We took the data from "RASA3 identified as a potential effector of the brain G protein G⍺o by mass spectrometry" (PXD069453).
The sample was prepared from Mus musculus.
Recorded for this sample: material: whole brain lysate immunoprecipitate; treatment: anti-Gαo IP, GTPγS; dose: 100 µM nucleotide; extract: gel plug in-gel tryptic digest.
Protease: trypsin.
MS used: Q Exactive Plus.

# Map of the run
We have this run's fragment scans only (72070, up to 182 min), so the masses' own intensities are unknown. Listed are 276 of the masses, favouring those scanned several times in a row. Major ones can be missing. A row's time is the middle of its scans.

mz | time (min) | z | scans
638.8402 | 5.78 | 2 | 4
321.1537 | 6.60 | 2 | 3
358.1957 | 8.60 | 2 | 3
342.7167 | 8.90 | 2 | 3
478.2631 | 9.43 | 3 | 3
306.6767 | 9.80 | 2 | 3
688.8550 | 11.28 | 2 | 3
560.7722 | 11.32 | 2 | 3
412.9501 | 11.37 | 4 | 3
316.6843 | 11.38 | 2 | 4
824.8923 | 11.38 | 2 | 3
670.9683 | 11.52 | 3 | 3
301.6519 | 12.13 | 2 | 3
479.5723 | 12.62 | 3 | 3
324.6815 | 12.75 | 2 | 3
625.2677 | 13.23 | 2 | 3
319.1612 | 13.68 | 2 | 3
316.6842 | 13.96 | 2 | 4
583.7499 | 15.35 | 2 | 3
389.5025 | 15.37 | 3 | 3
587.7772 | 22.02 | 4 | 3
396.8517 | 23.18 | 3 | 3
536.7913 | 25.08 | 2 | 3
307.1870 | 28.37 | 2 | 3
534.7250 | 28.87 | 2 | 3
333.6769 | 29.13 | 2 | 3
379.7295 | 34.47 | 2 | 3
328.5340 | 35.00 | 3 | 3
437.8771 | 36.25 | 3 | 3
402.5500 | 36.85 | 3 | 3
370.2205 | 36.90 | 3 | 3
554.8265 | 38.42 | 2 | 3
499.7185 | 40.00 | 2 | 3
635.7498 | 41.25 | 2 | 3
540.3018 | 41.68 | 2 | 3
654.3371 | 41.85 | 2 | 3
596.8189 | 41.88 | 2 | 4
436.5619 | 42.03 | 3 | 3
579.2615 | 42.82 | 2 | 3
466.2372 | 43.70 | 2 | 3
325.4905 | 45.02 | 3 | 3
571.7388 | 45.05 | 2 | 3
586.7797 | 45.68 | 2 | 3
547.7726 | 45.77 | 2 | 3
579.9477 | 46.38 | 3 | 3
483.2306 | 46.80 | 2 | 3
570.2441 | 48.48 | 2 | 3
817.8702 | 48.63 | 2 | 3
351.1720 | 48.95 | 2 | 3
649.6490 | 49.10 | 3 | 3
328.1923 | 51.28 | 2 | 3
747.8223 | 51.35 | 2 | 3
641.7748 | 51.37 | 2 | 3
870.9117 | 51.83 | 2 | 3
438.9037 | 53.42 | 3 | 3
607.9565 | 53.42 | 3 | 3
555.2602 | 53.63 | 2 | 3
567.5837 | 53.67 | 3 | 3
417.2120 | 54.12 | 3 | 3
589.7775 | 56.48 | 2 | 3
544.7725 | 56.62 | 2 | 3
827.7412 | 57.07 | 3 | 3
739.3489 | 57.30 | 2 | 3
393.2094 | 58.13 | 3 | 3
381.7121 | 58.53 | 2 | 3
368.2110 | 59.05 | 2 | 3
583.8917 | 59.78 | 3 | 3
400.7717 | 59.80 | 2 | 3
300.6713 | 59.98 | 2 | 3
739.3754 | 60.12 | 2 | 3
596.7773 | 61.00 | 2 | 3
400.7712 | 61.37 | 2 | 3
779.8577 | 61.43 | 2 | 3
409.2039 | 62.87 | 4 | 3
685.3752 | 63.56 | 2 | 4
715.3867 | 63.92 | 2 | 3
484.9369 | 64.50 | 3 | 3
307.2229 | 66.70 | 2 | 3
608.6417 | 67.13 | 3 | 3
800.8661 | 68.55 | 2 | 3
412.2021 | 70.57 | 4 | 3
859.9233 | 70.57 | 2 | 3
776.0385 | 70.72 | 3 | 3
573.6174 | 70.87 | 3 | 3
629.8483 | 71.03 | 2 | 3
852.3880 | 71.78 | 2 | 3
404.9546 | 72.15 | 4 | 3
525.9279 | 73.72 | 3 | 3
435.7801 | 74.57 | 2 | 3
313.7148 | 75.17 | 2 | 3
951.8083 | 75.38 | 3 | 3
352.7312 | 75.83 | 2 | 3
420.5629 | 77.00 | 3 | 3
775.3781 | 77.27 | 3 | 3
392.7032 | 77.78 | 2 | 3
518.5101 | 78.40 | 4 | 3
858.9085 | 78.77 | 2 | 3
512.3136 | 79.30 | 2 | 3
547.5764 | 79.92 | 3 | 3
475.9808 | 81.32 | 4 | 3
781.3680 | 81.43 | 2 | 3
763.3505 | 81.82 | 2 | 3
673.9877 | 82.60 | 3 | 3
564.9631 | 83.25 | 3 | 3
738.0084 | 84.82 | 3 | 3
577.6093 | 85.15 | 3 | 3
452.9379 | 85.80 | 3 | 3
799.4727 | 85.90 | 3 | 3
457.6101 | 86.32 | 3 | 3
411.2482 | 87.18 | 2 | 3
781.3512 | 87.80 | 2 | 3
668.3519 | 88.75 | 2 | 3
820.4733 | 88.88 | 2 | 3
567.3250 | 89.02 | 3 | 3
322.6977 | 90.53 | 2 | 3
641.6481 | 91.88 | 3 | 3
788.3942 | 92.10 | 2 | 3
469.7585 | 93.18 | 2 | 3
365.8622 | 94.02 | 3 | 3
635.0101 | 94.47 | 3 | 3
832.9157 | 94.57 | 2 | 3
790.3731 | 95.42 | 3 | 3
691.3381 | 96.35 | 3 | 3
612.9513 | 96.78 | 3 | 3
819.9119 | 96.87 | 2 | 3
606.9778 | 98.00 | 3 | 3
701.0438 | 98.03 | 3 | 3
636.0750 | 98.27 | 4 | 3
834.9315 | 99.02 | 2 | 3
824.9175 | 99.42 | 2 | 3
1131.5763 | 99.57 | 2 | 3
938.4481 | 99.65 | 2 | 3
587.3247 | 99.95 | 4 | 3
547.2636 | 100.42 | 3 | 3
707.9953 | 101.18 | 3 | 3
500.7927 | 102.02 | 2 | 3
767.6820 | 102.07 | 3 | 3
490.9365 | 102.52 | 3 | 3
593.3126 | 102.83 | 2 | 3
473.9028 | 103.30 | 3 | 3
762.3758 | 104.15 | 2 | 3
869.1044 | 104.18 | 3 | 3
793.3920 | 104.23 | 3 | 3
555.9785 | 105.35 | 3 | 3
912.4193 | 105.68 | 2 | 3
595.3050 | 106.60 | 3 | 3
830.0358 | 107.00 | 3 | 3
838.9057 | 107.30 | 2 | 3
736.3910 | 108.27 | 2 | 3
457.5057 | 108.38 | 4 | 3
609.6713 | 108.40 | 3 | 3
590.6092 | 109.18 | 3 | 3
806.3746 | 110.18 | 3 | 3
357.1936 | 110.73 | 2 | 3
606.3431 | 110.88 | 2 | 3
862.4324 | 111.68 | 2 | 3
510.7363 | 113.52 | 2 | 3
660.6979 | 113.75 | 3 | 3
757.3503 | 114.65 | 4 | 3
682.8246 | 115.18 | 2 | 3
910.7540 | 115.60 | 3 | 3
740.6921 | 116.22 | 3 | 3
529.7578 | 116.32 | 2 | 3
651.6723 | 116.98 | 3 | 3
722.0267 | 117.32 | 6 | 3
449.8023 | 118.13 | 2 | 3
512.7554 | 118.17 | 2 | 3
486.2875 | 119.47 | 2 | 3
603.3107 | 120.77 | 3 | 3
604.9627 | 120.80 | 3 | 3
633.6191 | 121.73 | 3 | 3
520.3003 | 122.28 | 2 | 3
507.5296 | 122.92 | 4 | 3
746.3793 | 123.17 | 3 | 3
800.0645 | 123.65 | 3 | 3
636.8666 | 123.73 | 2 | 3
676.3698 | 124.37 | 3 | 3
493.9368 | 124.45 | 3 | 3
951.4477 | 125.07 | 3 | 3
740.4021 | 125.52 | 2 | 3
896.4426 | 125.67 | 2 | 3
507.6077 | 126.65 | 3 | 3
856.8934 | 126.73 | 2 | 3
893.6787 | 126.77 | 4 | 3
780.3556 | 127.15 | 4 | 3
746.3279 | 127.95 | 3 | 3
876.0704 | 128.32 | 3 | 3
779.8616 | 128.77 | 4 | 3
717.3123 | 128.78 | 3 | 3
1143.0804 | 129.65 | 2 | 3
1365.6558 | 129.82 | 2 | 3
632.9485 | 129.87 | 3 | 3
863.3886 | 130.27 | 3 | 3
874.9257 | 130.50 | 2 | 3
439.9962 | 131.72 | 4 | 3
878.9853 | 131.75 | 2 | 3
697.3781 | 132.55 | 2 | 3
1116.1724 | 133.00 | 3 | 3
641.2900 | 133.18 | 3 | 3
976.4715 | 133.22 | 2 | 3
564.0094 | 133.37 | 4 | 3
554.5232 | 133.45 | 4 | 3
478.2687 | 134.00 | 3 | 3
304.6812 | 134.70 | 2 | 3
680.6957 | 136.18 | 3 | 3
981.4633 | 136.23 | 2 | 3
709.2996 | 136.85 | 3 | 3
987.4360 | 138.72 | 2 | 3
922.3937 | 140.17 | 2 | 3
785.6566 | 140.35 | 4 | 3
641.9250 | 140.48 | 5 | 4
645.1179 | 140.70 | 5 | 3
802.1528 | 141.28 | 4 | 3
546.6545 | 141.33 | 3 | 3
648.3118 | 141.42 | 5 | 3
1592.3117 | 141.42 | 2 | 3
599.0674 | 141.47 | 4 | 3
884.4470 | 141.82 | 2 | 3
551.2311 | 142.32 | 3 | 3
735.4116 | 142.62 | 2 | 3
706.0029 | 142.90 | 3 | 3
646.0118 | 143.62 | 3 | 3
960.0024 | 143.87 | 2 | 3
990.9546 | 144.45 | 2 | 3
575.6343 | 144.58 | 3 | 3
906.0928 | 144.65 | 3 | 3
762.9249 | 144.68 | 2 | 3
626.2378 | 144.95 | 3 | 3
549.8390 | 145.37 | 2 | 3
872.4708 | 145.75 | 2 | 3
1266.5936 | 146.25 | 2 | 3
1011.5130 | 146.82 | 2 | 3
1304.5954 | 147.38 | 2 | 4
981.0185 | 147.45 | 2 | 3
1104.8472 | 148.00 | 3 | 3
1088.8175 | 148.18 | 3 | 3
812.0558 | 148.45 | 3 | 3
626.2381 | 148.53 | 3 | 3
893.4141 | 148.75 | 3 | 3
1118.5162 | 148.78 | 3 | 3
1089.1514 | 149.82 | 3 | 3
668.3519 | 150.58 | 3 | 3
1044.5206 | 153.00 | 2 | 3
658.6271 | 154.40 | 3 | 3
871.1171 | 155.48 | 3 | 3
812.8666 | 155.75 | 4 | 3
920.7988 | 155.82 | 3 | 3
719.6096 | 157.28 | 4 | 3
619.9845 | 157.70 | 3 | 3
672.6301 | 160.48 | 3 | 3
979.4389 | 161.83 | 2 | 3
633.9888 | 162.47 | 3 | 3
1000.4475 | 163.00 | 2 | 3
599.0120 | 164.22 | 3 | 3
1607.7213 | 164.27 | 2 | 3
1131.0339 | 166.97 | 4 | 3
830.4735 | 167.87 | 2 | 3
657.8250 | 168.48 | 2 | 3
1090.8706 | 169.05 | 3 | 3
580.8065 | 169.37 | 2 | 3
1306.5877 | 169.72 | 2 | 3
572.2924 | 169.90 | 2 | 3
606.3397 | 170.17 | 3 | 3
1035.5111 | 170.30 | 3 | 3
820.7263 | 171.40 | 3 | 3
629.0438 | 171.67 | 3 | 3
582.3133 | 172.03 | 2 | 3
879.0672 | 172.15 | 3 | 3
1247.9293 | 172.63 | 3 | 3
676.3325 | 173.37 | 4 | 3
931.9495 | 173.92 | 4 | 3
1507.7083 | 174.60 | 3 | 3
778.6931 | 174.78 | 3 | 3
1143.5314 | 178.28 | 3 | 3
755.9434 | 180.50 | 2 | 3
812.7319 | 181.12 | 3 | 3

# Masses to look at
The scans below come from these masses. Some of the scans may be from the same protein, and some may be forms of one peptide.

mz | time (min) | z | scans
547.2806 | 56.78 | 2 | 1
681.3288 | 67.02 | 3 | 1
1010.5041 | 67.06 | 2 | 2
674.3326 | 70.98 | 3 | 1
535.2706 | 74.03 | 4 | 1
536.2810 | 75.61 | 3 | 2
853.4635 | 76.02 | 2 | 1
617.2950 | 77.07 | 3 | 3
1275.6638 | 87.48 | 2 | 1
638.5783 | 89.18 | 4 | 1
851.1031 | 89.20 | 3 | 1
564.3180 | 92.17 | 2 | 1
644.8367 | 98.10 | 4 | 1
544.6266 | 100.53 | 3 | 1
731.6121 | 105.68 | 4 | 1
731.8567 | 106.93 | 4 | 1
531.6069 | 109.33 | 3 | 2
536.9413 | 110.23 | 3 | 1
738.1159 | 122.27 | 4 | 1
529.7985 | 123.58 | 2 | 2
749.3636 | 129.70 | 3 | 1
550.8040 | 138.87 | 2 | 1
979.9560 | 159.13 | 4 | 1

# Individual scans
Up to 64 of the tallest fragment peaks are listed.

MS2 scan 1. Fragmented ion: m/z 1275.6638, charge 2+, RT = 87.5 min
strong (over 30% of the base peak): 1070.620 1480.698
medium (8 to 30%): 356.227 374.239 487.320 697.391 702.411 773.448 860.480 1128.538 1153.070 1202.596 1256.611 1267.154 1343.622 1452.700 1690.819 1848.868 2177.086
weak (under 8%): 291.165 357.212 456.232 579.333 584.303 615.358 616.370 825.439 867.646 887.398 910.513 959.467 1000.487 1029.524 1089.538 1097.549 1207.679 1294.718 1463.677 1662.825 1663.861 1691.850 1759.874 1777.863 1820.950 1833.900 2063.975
Ranked matches:
  ALC(+57.02)AEADRLQQSHPLSASQIQVK, probability 99%
Annotation:
ion	m/z
y3-H2O+	356.227
y3-NH3+	357.212
y3+	374.239
y4+	487.320
PLSASQ internal	584.303
y6+	702.411
y7+	773.448
y8+	860.480
b8+	887.398
y16++	910.513
b18-H2O++	959.467
b9+	1000.487
y10+	1070.620
b10+	1128.538
b21++	1153.070
b22++	1202.596
y11+	1207.679
b11+	1256.611
p-NH3++	1267.154
y12+	1294.718
b12+	1343.622
a13+	1452.700
b13-NH3+	1463.677
b13+	1480.698
a15+	1662.825
b15+	1690.819
b16-H2O+	1759.874
b16+	1777.863
b17+	1848.868
b19+	2063.975
b20+	2177.086

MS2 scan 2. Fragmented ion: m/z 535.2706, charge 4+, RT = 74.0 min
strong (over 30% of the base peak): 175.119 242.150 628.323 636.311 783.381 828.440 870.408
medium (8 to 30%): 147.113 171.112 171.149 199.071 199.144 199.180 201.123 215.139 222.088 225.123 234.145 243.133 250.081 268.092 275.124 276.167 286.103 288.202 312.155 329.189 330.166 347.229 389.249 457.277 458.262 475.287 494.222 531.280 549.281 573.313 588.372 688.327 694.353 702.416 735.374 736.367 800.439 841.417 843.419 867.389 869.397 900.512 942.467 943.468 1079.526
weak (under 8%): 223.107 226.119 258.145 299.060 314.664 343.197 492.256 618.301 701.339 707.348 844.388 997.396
Ranked matches:
  LQTASDESYKDPTNIQLSK, probability 99%
Annotation:
ion	m/z
y1+	147.113
b2-NH3+	225.123
y2+	234.145
b2+	242.150
b3+	343.197
y3+	347.229
y4-H2O+	457.277
y4-NH3+	458.262
y4+	475.287
SYKD internal	494.222
y5+	588.372
y6+	702.416
y8+	900.512

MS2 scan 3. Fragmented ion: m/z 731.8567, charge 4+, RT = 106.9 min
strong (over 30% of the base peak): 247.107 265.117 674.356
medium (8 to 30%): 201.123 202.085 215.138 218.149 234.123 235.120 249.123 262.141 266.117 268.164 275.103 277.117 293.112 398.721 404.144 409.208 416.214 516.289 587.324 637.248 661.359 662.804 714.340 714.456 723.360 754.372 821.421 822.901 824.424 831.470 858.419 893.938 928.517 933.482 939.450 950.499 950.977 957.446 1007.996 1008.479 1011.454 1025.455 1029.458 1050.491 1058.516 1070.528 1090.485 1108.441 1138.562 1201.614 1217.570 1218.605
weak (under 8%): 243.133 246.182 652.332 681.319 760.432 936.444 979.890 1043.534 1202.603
Ranked matches:
  KFEEFQTDLAAHEERVNEVSQ(+0.98)FAAK, probability 75%
  KFEEFQTDLAAHEERVN(+0.98)EVSQFAAK, probability 10%
Positional isomers that this scan does not fully resolve.
Annotation (first sequence):
ion	m/z
y2-NH3+	201.123
y2+	218.149
y6+	652.332
b5+	681.319
y13++	754.372
y14++	822.901
y15++	858.419
y16++	893.938
b16-NH3++	957.446
y18++	1007.996
b8+	1025.455
y19++	1058.516

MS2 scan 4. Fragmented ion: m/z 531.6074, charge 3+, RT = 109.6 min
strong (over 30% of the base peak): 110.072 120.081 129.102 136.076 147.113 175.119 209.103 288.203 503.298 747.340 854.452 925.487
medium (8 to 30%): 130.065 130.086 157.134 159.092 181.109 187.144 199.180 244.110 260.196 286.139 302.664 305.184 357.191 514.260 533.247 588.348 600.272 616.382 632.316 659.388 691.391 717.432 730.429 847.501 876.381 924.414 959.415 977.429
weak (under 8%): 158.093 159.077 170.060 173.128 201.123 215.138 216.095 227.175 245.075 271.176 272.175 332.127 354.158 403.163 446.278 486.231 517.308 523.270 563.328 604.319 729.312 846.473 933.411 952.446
Ranked matches:
  FNRDVDETIGWIK, probability 99%
Annotation:
ion	m/z
Imm-F	120.081
y1-H2O+	129.102
y1-NH3+	130.086
y1+	147.113
Imm-W	159.092
b2-H2O+	244.110
y2+	260.196
IGW internal	357.191
y3+	446.278
RDVD internal	486.231
y4+	503.298
b4+	533.247
a5+	604.319
y5+	616.382
b5+	632.316
y6+	717.432
b6+	747.340
y7+	846.473
b7+	876.381
b8-H2O+	959.415
b8+	977.429

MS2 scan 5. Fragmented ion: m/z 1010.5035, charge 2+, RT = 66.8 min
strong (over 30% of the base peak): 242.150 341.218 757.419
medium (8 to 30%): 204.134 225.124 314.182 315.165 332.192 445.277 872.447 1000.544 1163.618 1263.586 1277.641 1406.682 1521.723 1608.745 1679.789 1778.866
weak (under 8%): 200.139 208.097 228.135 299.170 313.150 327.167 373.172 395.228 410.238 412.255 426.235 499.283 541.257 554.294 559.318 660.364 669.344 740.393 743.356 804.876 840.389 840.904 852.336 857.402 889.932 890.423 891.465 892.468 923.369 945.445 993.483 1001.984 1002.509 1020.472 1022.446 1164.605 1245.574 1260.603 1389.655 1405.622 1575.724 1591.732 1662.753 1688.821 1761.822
Ranked matches:
  LQVASDENYKDPTNLQGK, probability 99%
Annotation:
ion	m/z
QV-CO internal	200.139
y2+	204.134
b2-NH3+	225.124
QV internal	228.135
b2+	242.150
QVA internal	299.170
PTN internal	313.150
y3-H2O+	314.182
y3-NH3+	315.165
y3+	332.192
b3+	341.218
VASD internal	373.172
b4-NH3+	395.228
b4+	412.255
PTNL internal	426.235
y4+	445.277
b5+	499.283
PTNLQ internal	554.294
y5+	559.318
y6+	660.364
y7-NH3+	740.393
b7+	743.356
y7+	757.419
y14++	804.876
y15++	840.389
b8+	857.402
y8+	872.447
y16++	889.932
y17-NH3++	945.445
y9+	1000.544
p-NH3++	1001.984
b9+	1020.472
y10+	1163.618
b11-H2O+	1245.574
y11-NH3+	1260.603
b11+	1263.586
y11+	1277.641
y12-NH3+	1389.655
y12+	1406.682
y13+	1521.723
b14+	1575.724
y14-NH3+	1591.732
y14+	1608.745
y15-NH3+	1662.753
y15+	1679.789
b15+	1688.821
y16-NH3+	1761.822
y16+	1778.866

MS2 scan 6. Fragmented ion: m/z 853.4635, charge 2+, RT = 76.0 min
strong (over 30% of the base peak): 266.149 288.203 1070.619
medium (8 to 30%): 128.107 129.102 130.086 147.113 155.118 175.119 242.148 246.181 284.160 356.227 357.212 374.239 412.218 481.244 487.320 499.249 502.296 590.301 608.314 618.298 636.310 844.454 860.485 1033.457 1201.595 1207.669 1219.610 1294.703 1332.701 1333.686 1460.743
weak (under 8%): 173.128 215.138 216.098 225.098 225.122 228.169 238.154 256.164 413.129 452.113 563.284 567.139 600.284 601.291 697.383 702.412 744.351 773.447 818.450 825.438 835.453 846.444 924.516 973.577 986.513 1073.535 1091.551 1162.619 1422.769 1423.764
Relative to scan 1, this peptide measures about 844.40 Da lighter. Recurring here: that scan's y3+, y4+, y6+, y7+, y8+, y10+, y11+ and y12+. Moved by the same mass: scan 1's b11+ to 412.218 (b3+ here), b13+ to 636.310 (b5+ here), b20+ to 1332.701 (b12+ here).
Ranked matches:
  (+42.01)-LQQSHPLSASQIQVK, probability 90%
Annotation:
ion	m/z
a1+	128.107
y1-H2O+	129.102
y1-NH3+	130.086
y1+	147.113
QS internal	216.098
SH internal	225.098
y2-H2O+	228.169
QI internal	242.148
y2+	246.181
a2+	256.164
b2-H2O+	266.149
b2+	284.160
y3-H2O+	356.227
y3-NH3+	357.212
y3+	374.239
b3+	412.218
b4-H2O+	481.244
y4+	487.320
b4+	499.249
b11-H2O++	601.291
a5+	608.314
b5-H2O+	618.298
b5+	636.310
y6+	702.412
y7+	773.447
a7+	818.450
p-H2O++	844.454
b7+	846.444
y8+	860.485
y9+	973.577
b9-H2O+	986.513
y10+	1070.619
b10-H2O+	1073.535
b10+	1091.551
b11-H2O+	1201.595
y11+	1207.669
b11+	1219.610
y12+	1294.703
b12+	1332.701
y13+	1422.769
b13+	1460.743

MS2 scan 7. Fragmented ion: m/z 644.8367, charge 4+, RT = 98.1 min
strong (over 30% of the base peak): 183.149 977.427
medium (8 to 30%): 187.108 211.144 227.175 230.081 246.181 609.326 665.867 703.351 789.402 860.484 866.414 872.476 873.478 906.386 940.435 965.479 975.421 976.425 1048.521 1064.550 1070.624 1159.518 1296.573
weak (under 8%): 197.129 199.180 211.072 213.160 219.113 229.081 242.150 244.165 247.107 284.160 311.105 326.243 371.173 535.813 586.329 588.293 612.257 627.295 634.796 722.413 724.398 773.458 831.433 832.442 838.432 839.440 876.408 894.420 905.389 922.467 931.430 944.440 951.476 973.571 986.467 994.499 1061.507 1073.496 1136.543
Ranked matches:
  (+26.02)-ALC(+57.02)AEADRLQQSHPLSASQIQVK, probability 35%
Annotation:
ion	m/z
a2+	183.149
b2+	211.144
y4++	244.165
y2+	246.181
b3+	371.173
y10++	535.813
y7+	773.458
y21+++	789.402
y8+	860.484
y9+	973.571
y10+	1070.624
b10-H2O+	1136.543

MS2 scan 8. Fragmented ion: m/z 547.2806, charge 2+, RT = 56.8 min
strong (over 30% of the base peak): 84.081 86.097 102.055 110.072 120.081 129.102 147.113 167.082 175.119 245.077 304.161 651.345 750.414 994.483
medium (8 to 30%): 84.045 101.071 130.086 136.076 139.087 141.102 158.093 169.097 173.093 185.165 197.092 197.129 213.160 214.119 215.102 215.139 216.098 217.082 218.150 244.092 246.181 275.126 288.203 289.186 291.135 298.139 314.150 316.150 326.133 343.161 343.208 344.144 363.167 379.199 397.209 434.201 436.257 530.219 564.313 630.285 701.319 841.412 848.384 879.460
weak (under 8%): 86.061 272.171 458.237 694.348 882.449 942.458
Ranked matches:
  VN(+0.98)EVSQFAAK, probability 99%
Annotation:
ion	m/z
Imm-E-H2O	84.045
Imm-K-NH3	84.081
Imm-Q	101.071
Imm-E	102.055
Imm-F	120.081
y1-H2O+	129.102
y1-NH3+	130.086
y1+	147.113
b2-H2O+	197.092
b2+	215.102
y2+	218.150
y3+	289.186
a3+	316.150
b3-H2O+	326.133
b3+	344.144
SQF internal	363.167
SQFA internal	434.201
y4+	436.257
y5+	564.313
y6+	651.345
y7+	750.414
y8+	879.460
y9+	994.483

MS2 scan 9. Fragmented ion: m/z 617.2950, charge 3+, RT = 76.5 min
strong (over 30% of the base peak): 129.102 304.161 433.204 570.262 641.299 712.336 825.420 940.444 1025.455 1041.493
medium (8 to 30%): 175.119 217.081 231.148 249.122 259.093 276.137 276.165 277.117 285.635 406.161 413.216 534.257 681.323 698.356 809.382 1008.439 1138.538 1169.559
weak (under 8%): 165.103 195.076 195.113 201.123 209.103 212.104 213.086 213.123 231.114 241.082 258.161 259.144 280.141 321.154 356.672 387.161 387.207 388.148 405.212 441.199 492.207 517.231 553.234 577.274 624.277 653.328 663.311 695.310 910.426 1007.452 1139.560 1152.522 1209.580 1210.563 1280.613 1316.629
Ranked matches:
  KFEEFQTDLAAHEER, probability 99%
Annotation:
ion	m/z
y1+	175.119
AH internal	209.103
TD internal	217.081
EE-H2O internal	241.082
FE-CO internal	249.122
b2-H2O+	258.161
EE internal	259.093
b2-NH3+	259.144
FE internal	277.117
AAH internal	280.141
y4++	285.635
y2+	304.161
y5++	321.154
y6++	356.672
FEE-H2O internal	388.148
b3+	405.212
FEE internal	406.161
y7++	413.216
y3+	433.204
FQTD internal	492.207
b4-NH3+	517.231
b4+	534.257
y4-NH3+	553.234
y4+	570.262
y5-NH3+	624.277
y5+	641.299
a5+	653.328
b5-H2O+	663.311
b5+	681.323
y6-NH3+	695.310
y6+	712.336
b6+	809.382
y7+	825.420
b7+	910.426
y8+	940.444
b8-H2O+	1007.452
b8+	1025.455
y9+	1041.493
b9+	1138.538
y10-NH3+	1152.522
y10+	1169.559
b10+	1209.580
b11+	1280.613
y11+	1316.629

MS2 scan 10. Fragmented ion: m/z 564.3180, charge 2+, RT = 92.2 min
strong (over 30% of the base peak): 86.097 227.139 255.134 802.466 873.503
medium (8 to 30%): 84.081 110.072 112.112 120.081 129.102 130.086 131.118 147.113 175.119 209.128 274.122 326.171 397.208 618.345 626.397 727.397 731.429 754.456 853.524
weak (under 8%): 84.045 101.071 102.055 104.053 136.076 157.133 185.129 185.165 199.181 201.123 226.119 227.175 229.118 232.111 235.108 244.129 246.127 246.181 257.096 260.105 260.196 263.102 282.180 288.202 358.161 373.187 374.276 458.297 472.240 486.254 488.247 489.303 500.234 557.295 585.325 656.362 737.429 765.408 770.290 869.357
Ranked matches:
  (+26.02)-DLAALEDKVK, probability 75%
Annotation:
ion	m/z
Imm-E-H2O	84.045
Imm-K-NH3	84.081
Imm-L/I	86.097
Imm-E	102.055
y1-H2O+	129.102
y1-NH3+	130.086
y1+	147.113
LA-CO internal	157.133
LA internal	185.129
a2+	227.139
DK internal	244.129
y2+	246.181
b2+	255.134
b3+	326.171
LED internal	358.161
y3+	374.276
b4+	397.208
EDKV internal	472.240
LEDK internal	486.254
y4+	489.303
y5+	618.345
y6+	731.429
y7+	802.466
y8+	873.503

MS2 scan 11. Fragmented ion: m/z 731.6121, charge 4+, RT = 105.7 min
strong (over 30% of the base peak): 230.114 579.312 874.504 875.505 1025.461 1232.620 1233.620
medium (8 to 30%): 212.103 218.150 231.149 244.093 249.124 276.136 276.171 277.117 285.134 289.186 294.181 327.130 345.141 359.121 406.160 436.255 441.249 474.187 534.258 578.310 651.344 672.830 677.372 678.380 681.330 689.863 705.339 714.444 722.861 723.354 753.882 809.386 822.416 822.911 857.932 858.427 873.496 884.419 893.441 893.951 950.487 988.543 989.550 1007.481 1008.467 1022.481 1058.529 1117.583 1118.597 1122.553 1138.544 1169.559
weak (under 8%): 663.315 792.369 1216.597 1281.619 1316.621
Compared with scan 9, this peptide measures about 1073.56 Da heavier. The peaks in common include scan 9's b4+, b5+, b6+, b8+ and b9+. Moved by the same mass, divided by the ion's charge: scan 9's y4++ to 822.416 (y14++ here), y5++ to 857.932 (y15++ here), y6++ to 893.441 (y16++ here).
Ranked matches:
  KFEEFQTDLAAHEERVNEVSQFAAK, probability 99%
Annotation:
ion	m/z
y2+	218.150
b2+	276.171
y3+	289.186
y4+	436.255
b4+	534.258
y6+	651.344
b5-H2O+	663.315
b5+	681.330
y13++	753.882
b6-NH3+	792.369
b6+	809.386
y14++	822.416
y14++ M+1	822.911
y15++	857.932
y15++ M+1	858.427
y16++	893.441
b8+	1025.461
b9+	1138.544

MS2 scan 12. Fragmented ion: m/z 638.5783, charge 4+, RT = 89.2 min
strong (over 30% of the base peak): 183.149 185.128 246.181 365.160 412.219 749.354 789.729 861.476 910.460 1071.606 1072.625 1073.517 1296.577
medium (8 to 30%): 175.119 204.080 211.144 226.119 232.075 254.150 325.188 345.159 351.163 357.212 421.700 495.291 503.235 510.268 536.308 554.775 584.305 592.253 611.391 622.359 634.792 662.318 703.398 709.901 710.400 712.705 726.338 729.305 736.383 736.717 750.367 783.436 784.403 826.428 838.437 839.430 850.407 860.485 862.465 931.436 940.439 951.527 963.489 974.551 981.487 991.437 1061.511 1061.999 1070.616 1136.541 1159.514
Ranked matches:
  ALC(+57.02)AEADRLQQSHPLSASQIQ(+0.98)VK, probability 45%
  ALC(+57.02)AEADRLQQSHPLSASQ(+0.98)IQVK, probability 40%
Positional isomers that this scan does not fully resolve.
Annotation (first sequence):
ion	m/z
b2+	185.128
y2+	246.181
b3+	345.159
y3-H2O+	357.212
y10++	536.308
PLSASQ internal	584.305
y6+	703.398
y19+++	712.705
y20+++	736.383
y20+++ M+1	736.717
y21+++	789.729
y9+	974.551
y10+	1071.606

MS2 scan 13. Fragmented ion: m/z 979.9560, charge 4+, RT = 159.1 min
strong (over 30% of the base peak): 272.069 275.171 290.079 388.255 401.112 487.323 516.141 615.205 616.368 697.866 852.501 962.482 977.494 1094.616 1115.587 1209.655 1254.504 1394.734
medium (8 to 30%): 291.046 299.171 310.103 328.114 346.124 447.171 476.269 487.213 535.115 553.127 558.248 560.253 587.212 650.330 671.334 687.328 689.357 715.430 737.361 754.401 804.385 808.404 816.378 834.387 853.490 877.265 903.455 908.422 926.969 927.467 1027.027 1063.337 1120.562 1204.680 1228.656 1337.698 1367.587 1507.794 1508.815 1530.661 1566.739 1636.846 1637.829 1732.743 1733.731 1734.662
Ranked matches:
  EC(+57.02)EDVM(+15.99)DWINDKEAIVTSEELGQDLEHVEVLQK, probability 99%
Annotation:
ion	m/z
b2-H2O+	272.069
y2+	275.171
b2+	290.079
LGQ internal	299.171
SEE-H2O internal	328.114
SEE internal	346.124
y3+	388.255
b3-H2O+	401.112
TSEE internal	447.171
NDKE internal	487.213
y4+	487.323
b4-H2O+	516.141
b5-H2O+	615.205
y5+	616.368
y12-NH3++	689.357
y12++	697.866
y6+	715.430
y13++	754.401
y7+	852.501
b7-H2O+	877.265
y16++	926.969
y16++ M+1	927.467
y17++	977.494
y18++	1027.027
b8-H2O+	1063.337
y9+	1094.616
y10+	1209.655
y11+	1337.698
y12+	1394.734
y13+	1507.794
y14+	1636.846
b14-NH3+	1734.662

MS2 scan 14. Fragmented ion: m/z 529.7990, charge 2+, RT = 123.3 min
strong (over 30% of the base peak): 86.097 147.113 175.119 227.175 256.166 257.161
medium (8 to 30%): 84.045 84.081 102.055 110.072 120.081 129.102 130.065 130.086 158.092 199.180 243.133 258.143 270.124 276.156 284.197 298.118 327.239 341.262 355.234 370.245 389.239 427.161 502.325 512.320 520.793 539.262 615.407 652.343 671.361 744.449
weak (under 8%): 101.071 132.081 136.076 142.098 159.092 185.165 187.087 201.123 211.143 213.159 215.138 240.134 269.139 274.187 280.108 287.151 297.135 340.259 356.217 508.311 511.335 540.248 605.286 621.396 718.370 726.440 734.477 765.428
Ranked matches:
  QWELLLEK, probability 99%
Annotation:
ion	m/z
Imm-E-H2O	84.045
Imm-K-NH3	84.081
Imm-L/I	86.097
a1+	101.071
Imm-E	102.055
y1-H2O+	129.102
y1-NH3+	130.086
y1+	147.113
Imm-W	159.092
y2-H2O+	258.143
y2+	276.156
a2+	287.151
b2-H2O+	297.135
b2-NH3+	298.118
LLL internal	340.259
ELL internal	356.217
y3+	389.239
b3-NH3+	427.161
y4+	502.325
p-H2O++	520.793
b4-H2O+	539.262
b4-NH3+	540.248
y5+	615.407
b5-H2O+	652.343
y6-H2O+	726.440
y6+	744.449
b6-H2O+	765.428

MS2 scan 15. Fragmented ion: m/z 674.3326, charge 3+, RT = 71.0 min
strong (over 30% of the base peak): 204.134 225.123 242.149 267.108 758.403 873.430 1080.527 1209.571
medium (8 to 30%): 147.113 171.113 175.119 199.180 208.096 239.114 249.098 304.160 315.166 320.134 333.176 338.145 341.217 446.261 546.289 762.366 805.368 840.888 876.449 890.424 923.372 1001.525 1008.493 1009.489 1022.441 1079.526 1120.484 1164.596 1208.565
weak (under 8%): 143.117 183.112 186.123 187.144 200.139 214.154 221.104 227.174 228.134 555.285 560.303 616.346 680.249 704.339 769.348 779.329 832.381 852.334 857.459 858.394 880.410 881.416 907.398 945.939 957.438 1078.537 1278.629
Against scan 5, the neutral mass is about 0.98 Da heavier. Recurring here: that scan's b2+, b3+ and y2+. Moved by the same mass: that scan's y3+ to 333.176, y4+ to 446.261, y5+ to 560.303, y7+ to 758.403, y8+ to 873.430.
Ranked matches:
  LQVASDENYKDPTNLQ(+0.98)GK, probability 99%
Annotation:
ion	m/z
VA-CO internal	143.117
y1+	147.113
VA internal	171.113
y2-H2O+	186.123
QV-CO internal	200.139
y2+	204.134
a2+	214.154
b2-NH3+	225.123
QV internal	228.134
b2+	242.149
y3-H2O+	315.166
y3+	333.176
b3+	341.217
y4+	446.261
y5+	560.303
y12++	704.339
y7+	758.403
y14++	805.368
y15-NH3++	832.381
y15++	840.888
y8+	873.430
y16-H2O++	881.416
y16++	890.424
y17-NH3++	945.939
y9+	1001.525
y10+	1164.596
y11+	1278.629

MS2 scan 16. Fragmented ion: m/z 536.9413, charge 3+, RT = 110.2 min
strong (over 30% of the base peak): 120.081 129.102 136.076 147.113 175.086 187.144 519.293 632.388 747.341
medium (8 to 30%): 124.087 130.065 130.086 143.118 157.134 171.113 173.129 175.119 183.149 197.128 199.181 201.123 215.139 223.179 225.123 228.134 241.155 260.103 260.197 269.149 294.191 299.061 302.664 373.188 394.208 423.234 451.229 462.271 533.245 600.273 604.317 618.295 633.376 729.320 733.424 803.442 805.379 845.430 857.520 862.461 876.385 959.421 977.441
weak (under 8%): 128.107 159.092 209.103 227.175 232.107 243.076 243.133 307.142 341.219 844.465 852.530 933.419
Compared with scan 4, this peptide measures about 16.00 Da heavier. The peaks in common include that scan's b4+, b6+, b7+, b8+, y1+ and y2+. Shifted by that mass: scan 4's y3+ to 462.271, y4+ to 519.293, y6+ to 733.424, y7+ to 862.461.
Ranked matches:
  FNRDVDETIGW(+15.99)IK, probability 90%
Annotation:
ion	m/z
Imm-F	120.081
y1-H2O+	129.102
y1-NH3+	130.086
IG-CO internal	143.118
y1+	147.113
Imm-W	159.092
IG internal	171.113
TI-CO internal	187.144
TI-H2O internal	197.128
TI internal	215.139
GW(+15.99)-CO internal	232.107
GW(+15.99) internal	260.103
y2+	260.197
IGW(+15.99) internal	373.188
y3+	462.271
y4+	519.293
b4+	533.245
y6+	733.424
b6+	747.341
y7+	862.461
b7+	876.385
b8-H2O+	959.421
b8+	977.441

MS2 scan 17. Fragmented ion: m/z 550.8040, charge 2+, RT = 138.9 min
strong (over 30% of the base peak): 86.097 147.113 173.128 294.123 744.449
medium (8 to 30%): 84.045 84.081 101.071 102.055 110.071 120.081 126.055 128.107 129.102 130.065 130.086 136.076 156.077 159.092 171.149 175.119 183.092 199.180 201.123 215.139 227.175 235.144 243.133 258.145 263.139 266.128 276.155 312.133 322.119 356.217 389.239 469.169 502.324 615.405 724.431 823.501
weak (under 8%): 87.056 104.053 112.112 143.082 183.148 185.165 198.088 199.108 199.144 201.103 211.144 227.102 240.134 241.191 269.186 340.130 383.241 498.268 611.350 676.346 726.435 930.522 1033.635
Against scan 14, the neutral mass is about 42.01 Da heavier. Shared peaks include that scan's y1+, y2+, y3+, y4+, y5+ and y6+.
Ranked matches:
  (+42.01)-QWELLLEK, probability 85%
Annotation:
ion	m/z
Imm-E-H2O	84.045
Imm-K-NH3	84.081
Imm-L/I	86.097
Imm-Q	101.071
Imm-E	102.055
y1-H2O+	129.102
y1-NH3+	130.086
a1+	143.082
y1+	147.113
Imm-W	159.092
y2-H2O+	258.145
y2+	276.155
b2-NH3+	340.130
ELL internal	356.217
y3+	389.239
b3-NH3+	469.169
y4+	502.324
y5+	615.405
y6-H2O+	726.435
y6+	744.449
y7+	930.522

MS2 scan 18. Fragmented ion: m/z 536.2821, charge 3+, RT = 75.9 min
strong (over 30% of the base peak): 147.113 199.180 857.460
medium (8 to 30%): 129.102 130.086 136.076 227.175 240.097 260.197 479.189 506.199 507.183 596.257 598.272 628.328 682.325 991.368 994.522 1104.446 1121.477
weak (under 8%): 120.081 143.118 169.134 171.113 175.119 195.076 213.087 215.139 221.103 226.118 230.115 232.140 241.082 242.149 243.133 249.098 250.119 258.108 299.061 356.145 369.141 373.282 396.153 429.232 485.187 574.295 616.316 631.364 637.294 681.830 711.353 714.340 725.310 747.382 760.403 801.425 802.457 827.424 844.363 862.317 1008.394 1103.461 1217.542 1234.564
Ranked matches:
  LIQ(+0.98)EQHPEEELIK, probability 55%
  LIQEQ(+0.98)HPEEELIK, probability 45%
Positional isomers that this scan does not fully resolve.
Annotation (first sequence):
ion	m/z
y1-H2O+	129.102
y1-NH3+	130.086
y1+	147.113
a2+	199.180
IQ(+0.98)-CO internal	215.139
b2+	227.175
EQ-CO internal	230.115
EQ-H2O internal	240.097
IQ(+0.98) internal	243.133
EQ internal	258.108
y2+	260.197
PEE internal	356.145
y3+	373.282
y7++	429.232
PEEE internal	485.187
PEEEL internal	598.272
y5+	631.364
y11-H2O++	681.830
y11-NH3++	682.325
PEEELI internal	711.353
y12++	747.382
y6+	760.403
y7+	857.460
y8+	994.522
b10-NH3+	1217.542
b10+	1234.564

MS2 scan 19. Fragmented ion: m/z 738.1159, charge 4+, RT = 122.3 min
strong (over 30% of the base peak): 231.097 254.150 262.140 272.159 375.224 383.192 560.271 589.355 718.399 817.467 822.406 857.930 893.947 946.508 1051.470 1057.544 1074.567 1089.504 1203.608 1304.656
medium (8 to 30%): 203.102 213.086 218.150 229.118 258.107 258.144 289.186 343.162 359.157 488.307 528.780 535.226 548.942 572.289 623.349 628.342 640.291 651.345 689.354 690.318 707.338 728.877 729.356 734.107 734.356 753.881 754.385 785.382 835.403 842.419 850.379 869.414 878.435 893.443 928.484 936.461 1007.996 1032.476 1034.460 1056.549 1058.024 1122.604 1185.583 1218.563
Relative to scan 11, the neutral mass is about 26.02 Da heavier. The peaks in common include scan 11's y2+, y3+, y6+, y13++, y14++, y15++ and y16++. Moved by the same mass: that scan's b4+ to 560.271, b5+ to 707.338, b6+ to 835.403, b8+ to 1051.470.
Ranked matches:
  (+26.02)-KFEEFQTDLAAHEERVNEVSQFAAK, probability 75%
Annotation:
ion	m/z
y2+	218.150
y3-NH3+	272.159
y3+	289.186
VNE internal	343.162
b4+	560.271
y15+++	572.289
y6+	651.345
y12++	689.354
b5-NH3+	690.318
b5+	707.338
y13++	753.881
y14++	822.406
b6+	835.403
y15++	857.930
y16++	893.443
y16++ M+1	893.947
b8+	1051.470
y19++	1058.024
y10-H2O+	1074.567
b10-NH3+	1218.563

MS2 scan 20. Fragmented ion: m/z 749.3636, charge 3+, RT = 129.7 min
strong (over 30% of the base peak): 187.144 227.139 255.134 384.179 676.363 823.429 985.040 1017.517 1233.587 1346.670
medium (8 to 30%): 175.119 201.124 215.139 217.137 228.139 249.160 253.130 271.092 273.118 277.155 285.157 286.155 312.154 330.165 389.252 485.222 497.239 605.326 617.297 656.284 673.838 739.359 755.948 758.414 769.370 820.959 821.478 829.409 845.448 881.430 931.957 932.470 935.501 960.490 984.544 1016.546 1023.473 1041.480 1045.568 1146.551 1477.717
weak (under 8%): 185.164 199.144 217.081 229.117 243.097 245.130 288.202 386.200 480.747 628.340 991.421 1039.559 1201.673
Ranked matches:
  (+26.02)-LDETGNLMISEGHFASETIR, probability 85%
Annotation:
ion	m/z
y1+	175.119
TI-CO internal	187.144
IS internal	201.124
TI internal	215.139
SE internal	217.081
LM-CO internal	217.137
a2+	227.139
LM internal	245.130
b2+	255.134
TGN internal	273.118
GNL internal	285.157
y2+	288.202
ISE-H2O internal	312.154
ISE internal	330.165
b3+	384.179
y3+	389.252
y8++	480.747
b4+	485.222
y5+	605.326
y11++	617.297
b6+	656.284
y12++	673.838
y6+	676.363
y13++	739.359
b7+	769.370
y7+	823.429
y16++	881.430
y17++	931.957
y8+	960.490
y9+	1017.517
y10+	1146.551
y11+	1233.587
y12+	1346.670
y13+	1477.717

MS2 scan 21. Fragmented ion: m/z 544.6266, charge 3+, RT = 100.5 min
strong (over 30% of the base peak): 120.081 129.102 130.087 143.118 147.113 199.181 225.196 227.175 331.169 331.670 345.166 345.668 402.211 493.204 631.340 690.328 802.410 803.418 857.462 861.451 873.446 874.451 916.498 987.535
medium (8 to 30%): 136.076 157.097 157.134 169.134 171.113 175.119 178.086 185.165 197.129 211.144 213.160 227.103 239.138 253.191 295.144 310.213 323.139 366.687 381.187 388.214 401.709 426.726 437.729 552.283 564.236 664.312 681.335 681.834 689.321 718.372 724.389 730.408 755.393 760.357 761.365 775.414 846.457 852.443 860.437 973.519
Ranked matches: no peptide assigned

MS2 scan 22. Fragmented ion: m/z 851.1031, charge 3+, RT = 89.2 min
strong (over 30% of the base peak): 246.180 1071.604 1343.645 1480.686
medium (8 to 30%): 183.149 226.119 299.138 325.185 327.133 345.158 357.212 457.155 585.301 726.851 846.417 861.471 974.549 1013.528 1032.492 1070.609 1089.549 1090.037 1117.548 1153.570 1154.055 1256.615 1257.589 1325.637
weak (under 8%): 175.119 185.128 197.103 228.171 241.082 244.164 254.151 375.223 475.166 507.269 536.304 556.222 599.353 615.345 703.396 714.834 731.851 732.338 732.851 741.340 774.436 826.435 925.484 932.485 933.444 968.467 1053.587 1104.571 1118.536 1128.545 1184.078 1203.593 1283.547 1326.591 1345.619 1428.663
Relative to scan 1, this peptide measures about 0.97 Da heavier. Recurring here: that scan's b10+, b11+, b12+ and b13+. Shifted by that mass, divided by the ion's charge: scan 1's b21++ to 1153.570, y3+ to 375.223, y6+ to 703.396, y7+ to 774.436, y8+ to 861.471.
Ranked matches:
  ALC(+57.02)AEADRLQQSHPLSASQIQ(+0.98)VK, probability 95%
Annotation:
ion	m/z
b2+	185.128
y2-H2O+	228.171
y2+	246.180
b3+	345.158
y3-H2O+	357.212
y3+	375.223
y10++	536.304
y6+	703.396
b13-H2O++	731.851
b13-NH3++	732.338
y7+	774.436
y8+	861.471
b18++	968.467
y9+	974.549
b19++	1032.492
y10-H2O+	1053.587
y10+	1071.604
b10+	1128.545
b21++	1153.570
y21++	1184.078
b11+	1256.615
b12-H2O+	1325.637
b12+	1343.645
b13+	1480.686

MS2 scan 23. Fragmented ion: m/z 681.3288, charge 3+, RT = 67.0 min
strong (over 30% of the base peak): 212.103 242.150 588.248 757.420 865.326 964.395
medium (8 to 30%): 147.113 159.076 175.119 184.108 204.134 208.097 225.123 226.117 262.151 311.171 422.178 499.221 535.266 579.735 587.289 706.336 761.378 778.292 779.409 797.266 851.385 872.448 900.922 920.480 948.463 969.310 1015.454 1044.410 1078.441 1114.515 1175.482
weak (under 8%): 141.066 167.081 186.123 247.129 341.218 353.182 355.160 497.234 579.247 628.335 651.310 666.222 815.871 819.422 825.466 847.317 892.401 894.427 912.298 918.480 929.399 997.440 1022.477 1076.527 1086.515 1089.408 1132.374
Ranked matches:
  LQVASDENYKDPTNLQGK with a sodium ion in place of a proton (+21.982 Da); the site is not settled, probability 40%
Annotation:
ion	m/z
y1+	147.113
y2-H2O+	186.123
y2+	204.134
b2-NH3+	225.123
b2+	242.150
b3+	341.218
y7+	757.420
y14++	815.871
y15++	851.385
y8+	872.448
y16-NH3++	892.401
y16++	900.922

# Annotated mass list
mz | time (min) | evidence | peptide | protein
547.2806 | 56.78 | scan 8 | VN(+0.98)EVSQFAAK | Sptan1
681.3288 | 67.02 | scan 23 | LQVASDENYKDPTNLQGK plus a sodium ion in place of a proton (+21.982 Da), site not determined (only a guess) | Sptan1, if the peptide is right
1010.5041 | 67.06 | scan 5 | LQVASDENYKDPTNLQGK | Sptan1
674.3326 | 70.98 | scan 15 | LQVASDENYKDPTNLQ(+0.98)GK | Sptan1
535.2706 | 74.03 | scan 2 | LQTASDESYKDPTNIQLSK | a variant or close relative of Sptan1
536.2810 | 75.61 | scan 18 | LIQ(+0.98)EQHPEEELIK (site uncertain) | Sptan1
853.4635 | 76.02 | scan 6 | (+42.01)-LQQSHPLSASQIQVK | Sptan1
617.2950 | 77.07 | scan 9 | KFEEFQTDLAAHEER | Sptan1
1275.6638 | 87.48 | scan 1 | ALC(+57.02)AEADRLQQSHPLSASQIQVK | Sptan1
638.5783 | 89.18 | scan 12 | ALC(+57.02)AEADRLQQSHPLSASQIQ(+0.98)VK (site uncertain) | Sptan1
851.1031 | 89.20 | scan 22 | ALC(+57.02)AEADRLQQSHPLSASQIQ(+0.98)VK | Sptan1
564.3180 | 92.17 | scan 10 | (+26.02)-DLAALEDKVK (uncertain) | Sptan1, if the peptide is right
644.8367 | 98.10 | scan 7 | (+26.02)-ALC(+57.02)AEADRLQQSHPLSASQIQVK (only a guess) | Sptan1, if the peptide is right
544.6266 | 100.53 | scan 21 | unknown | -
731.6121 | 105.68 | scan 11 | KFEEFQTDLAAHEERVNEVSQFAAK | Sptan1
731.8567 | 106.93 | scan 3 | KFEEFQTDLAAHEERVNEVSQ(+0.98)FAAK (site uncertain) | Sptan1
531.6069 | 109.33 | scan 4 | FNRDVDETIGWIK | Sptan1
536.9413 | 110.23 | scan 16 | FNRDVDETIGW(+15.99)IK | Sptan1
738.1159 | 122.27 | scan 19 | (+26.02)-KFEEFQTDLAAHEERVNEVSQFAAK (uncertain) | Sptan1, if the peptide is right
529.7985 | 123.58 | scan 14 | QWELLLEK | Sptan1
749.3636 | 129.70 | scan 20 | (+26.02)-LDETGNLMISEGHFASETIR | Sptan1
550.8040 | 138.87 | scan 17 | (+42.01)-QWELLLEK | Sptan1
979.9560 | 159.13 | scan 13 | EC(+57.02)EDVM(+15.99)DWINDKEAIVTSEELGQDLEHVEVLQK | Sptan1

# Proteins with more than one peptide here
- Scans 1, 2, 3, 4, 5, 6, 8, 9, 11, 12, 13, 14, 15, 16, 17, 18, 20 and 22: 12 peptides of Spectrin alpha chain, non-erythrocytic 1 (Sptan1, P16546) or of its close relatives. Scans 7, 10, 19 and 23 may belong here too.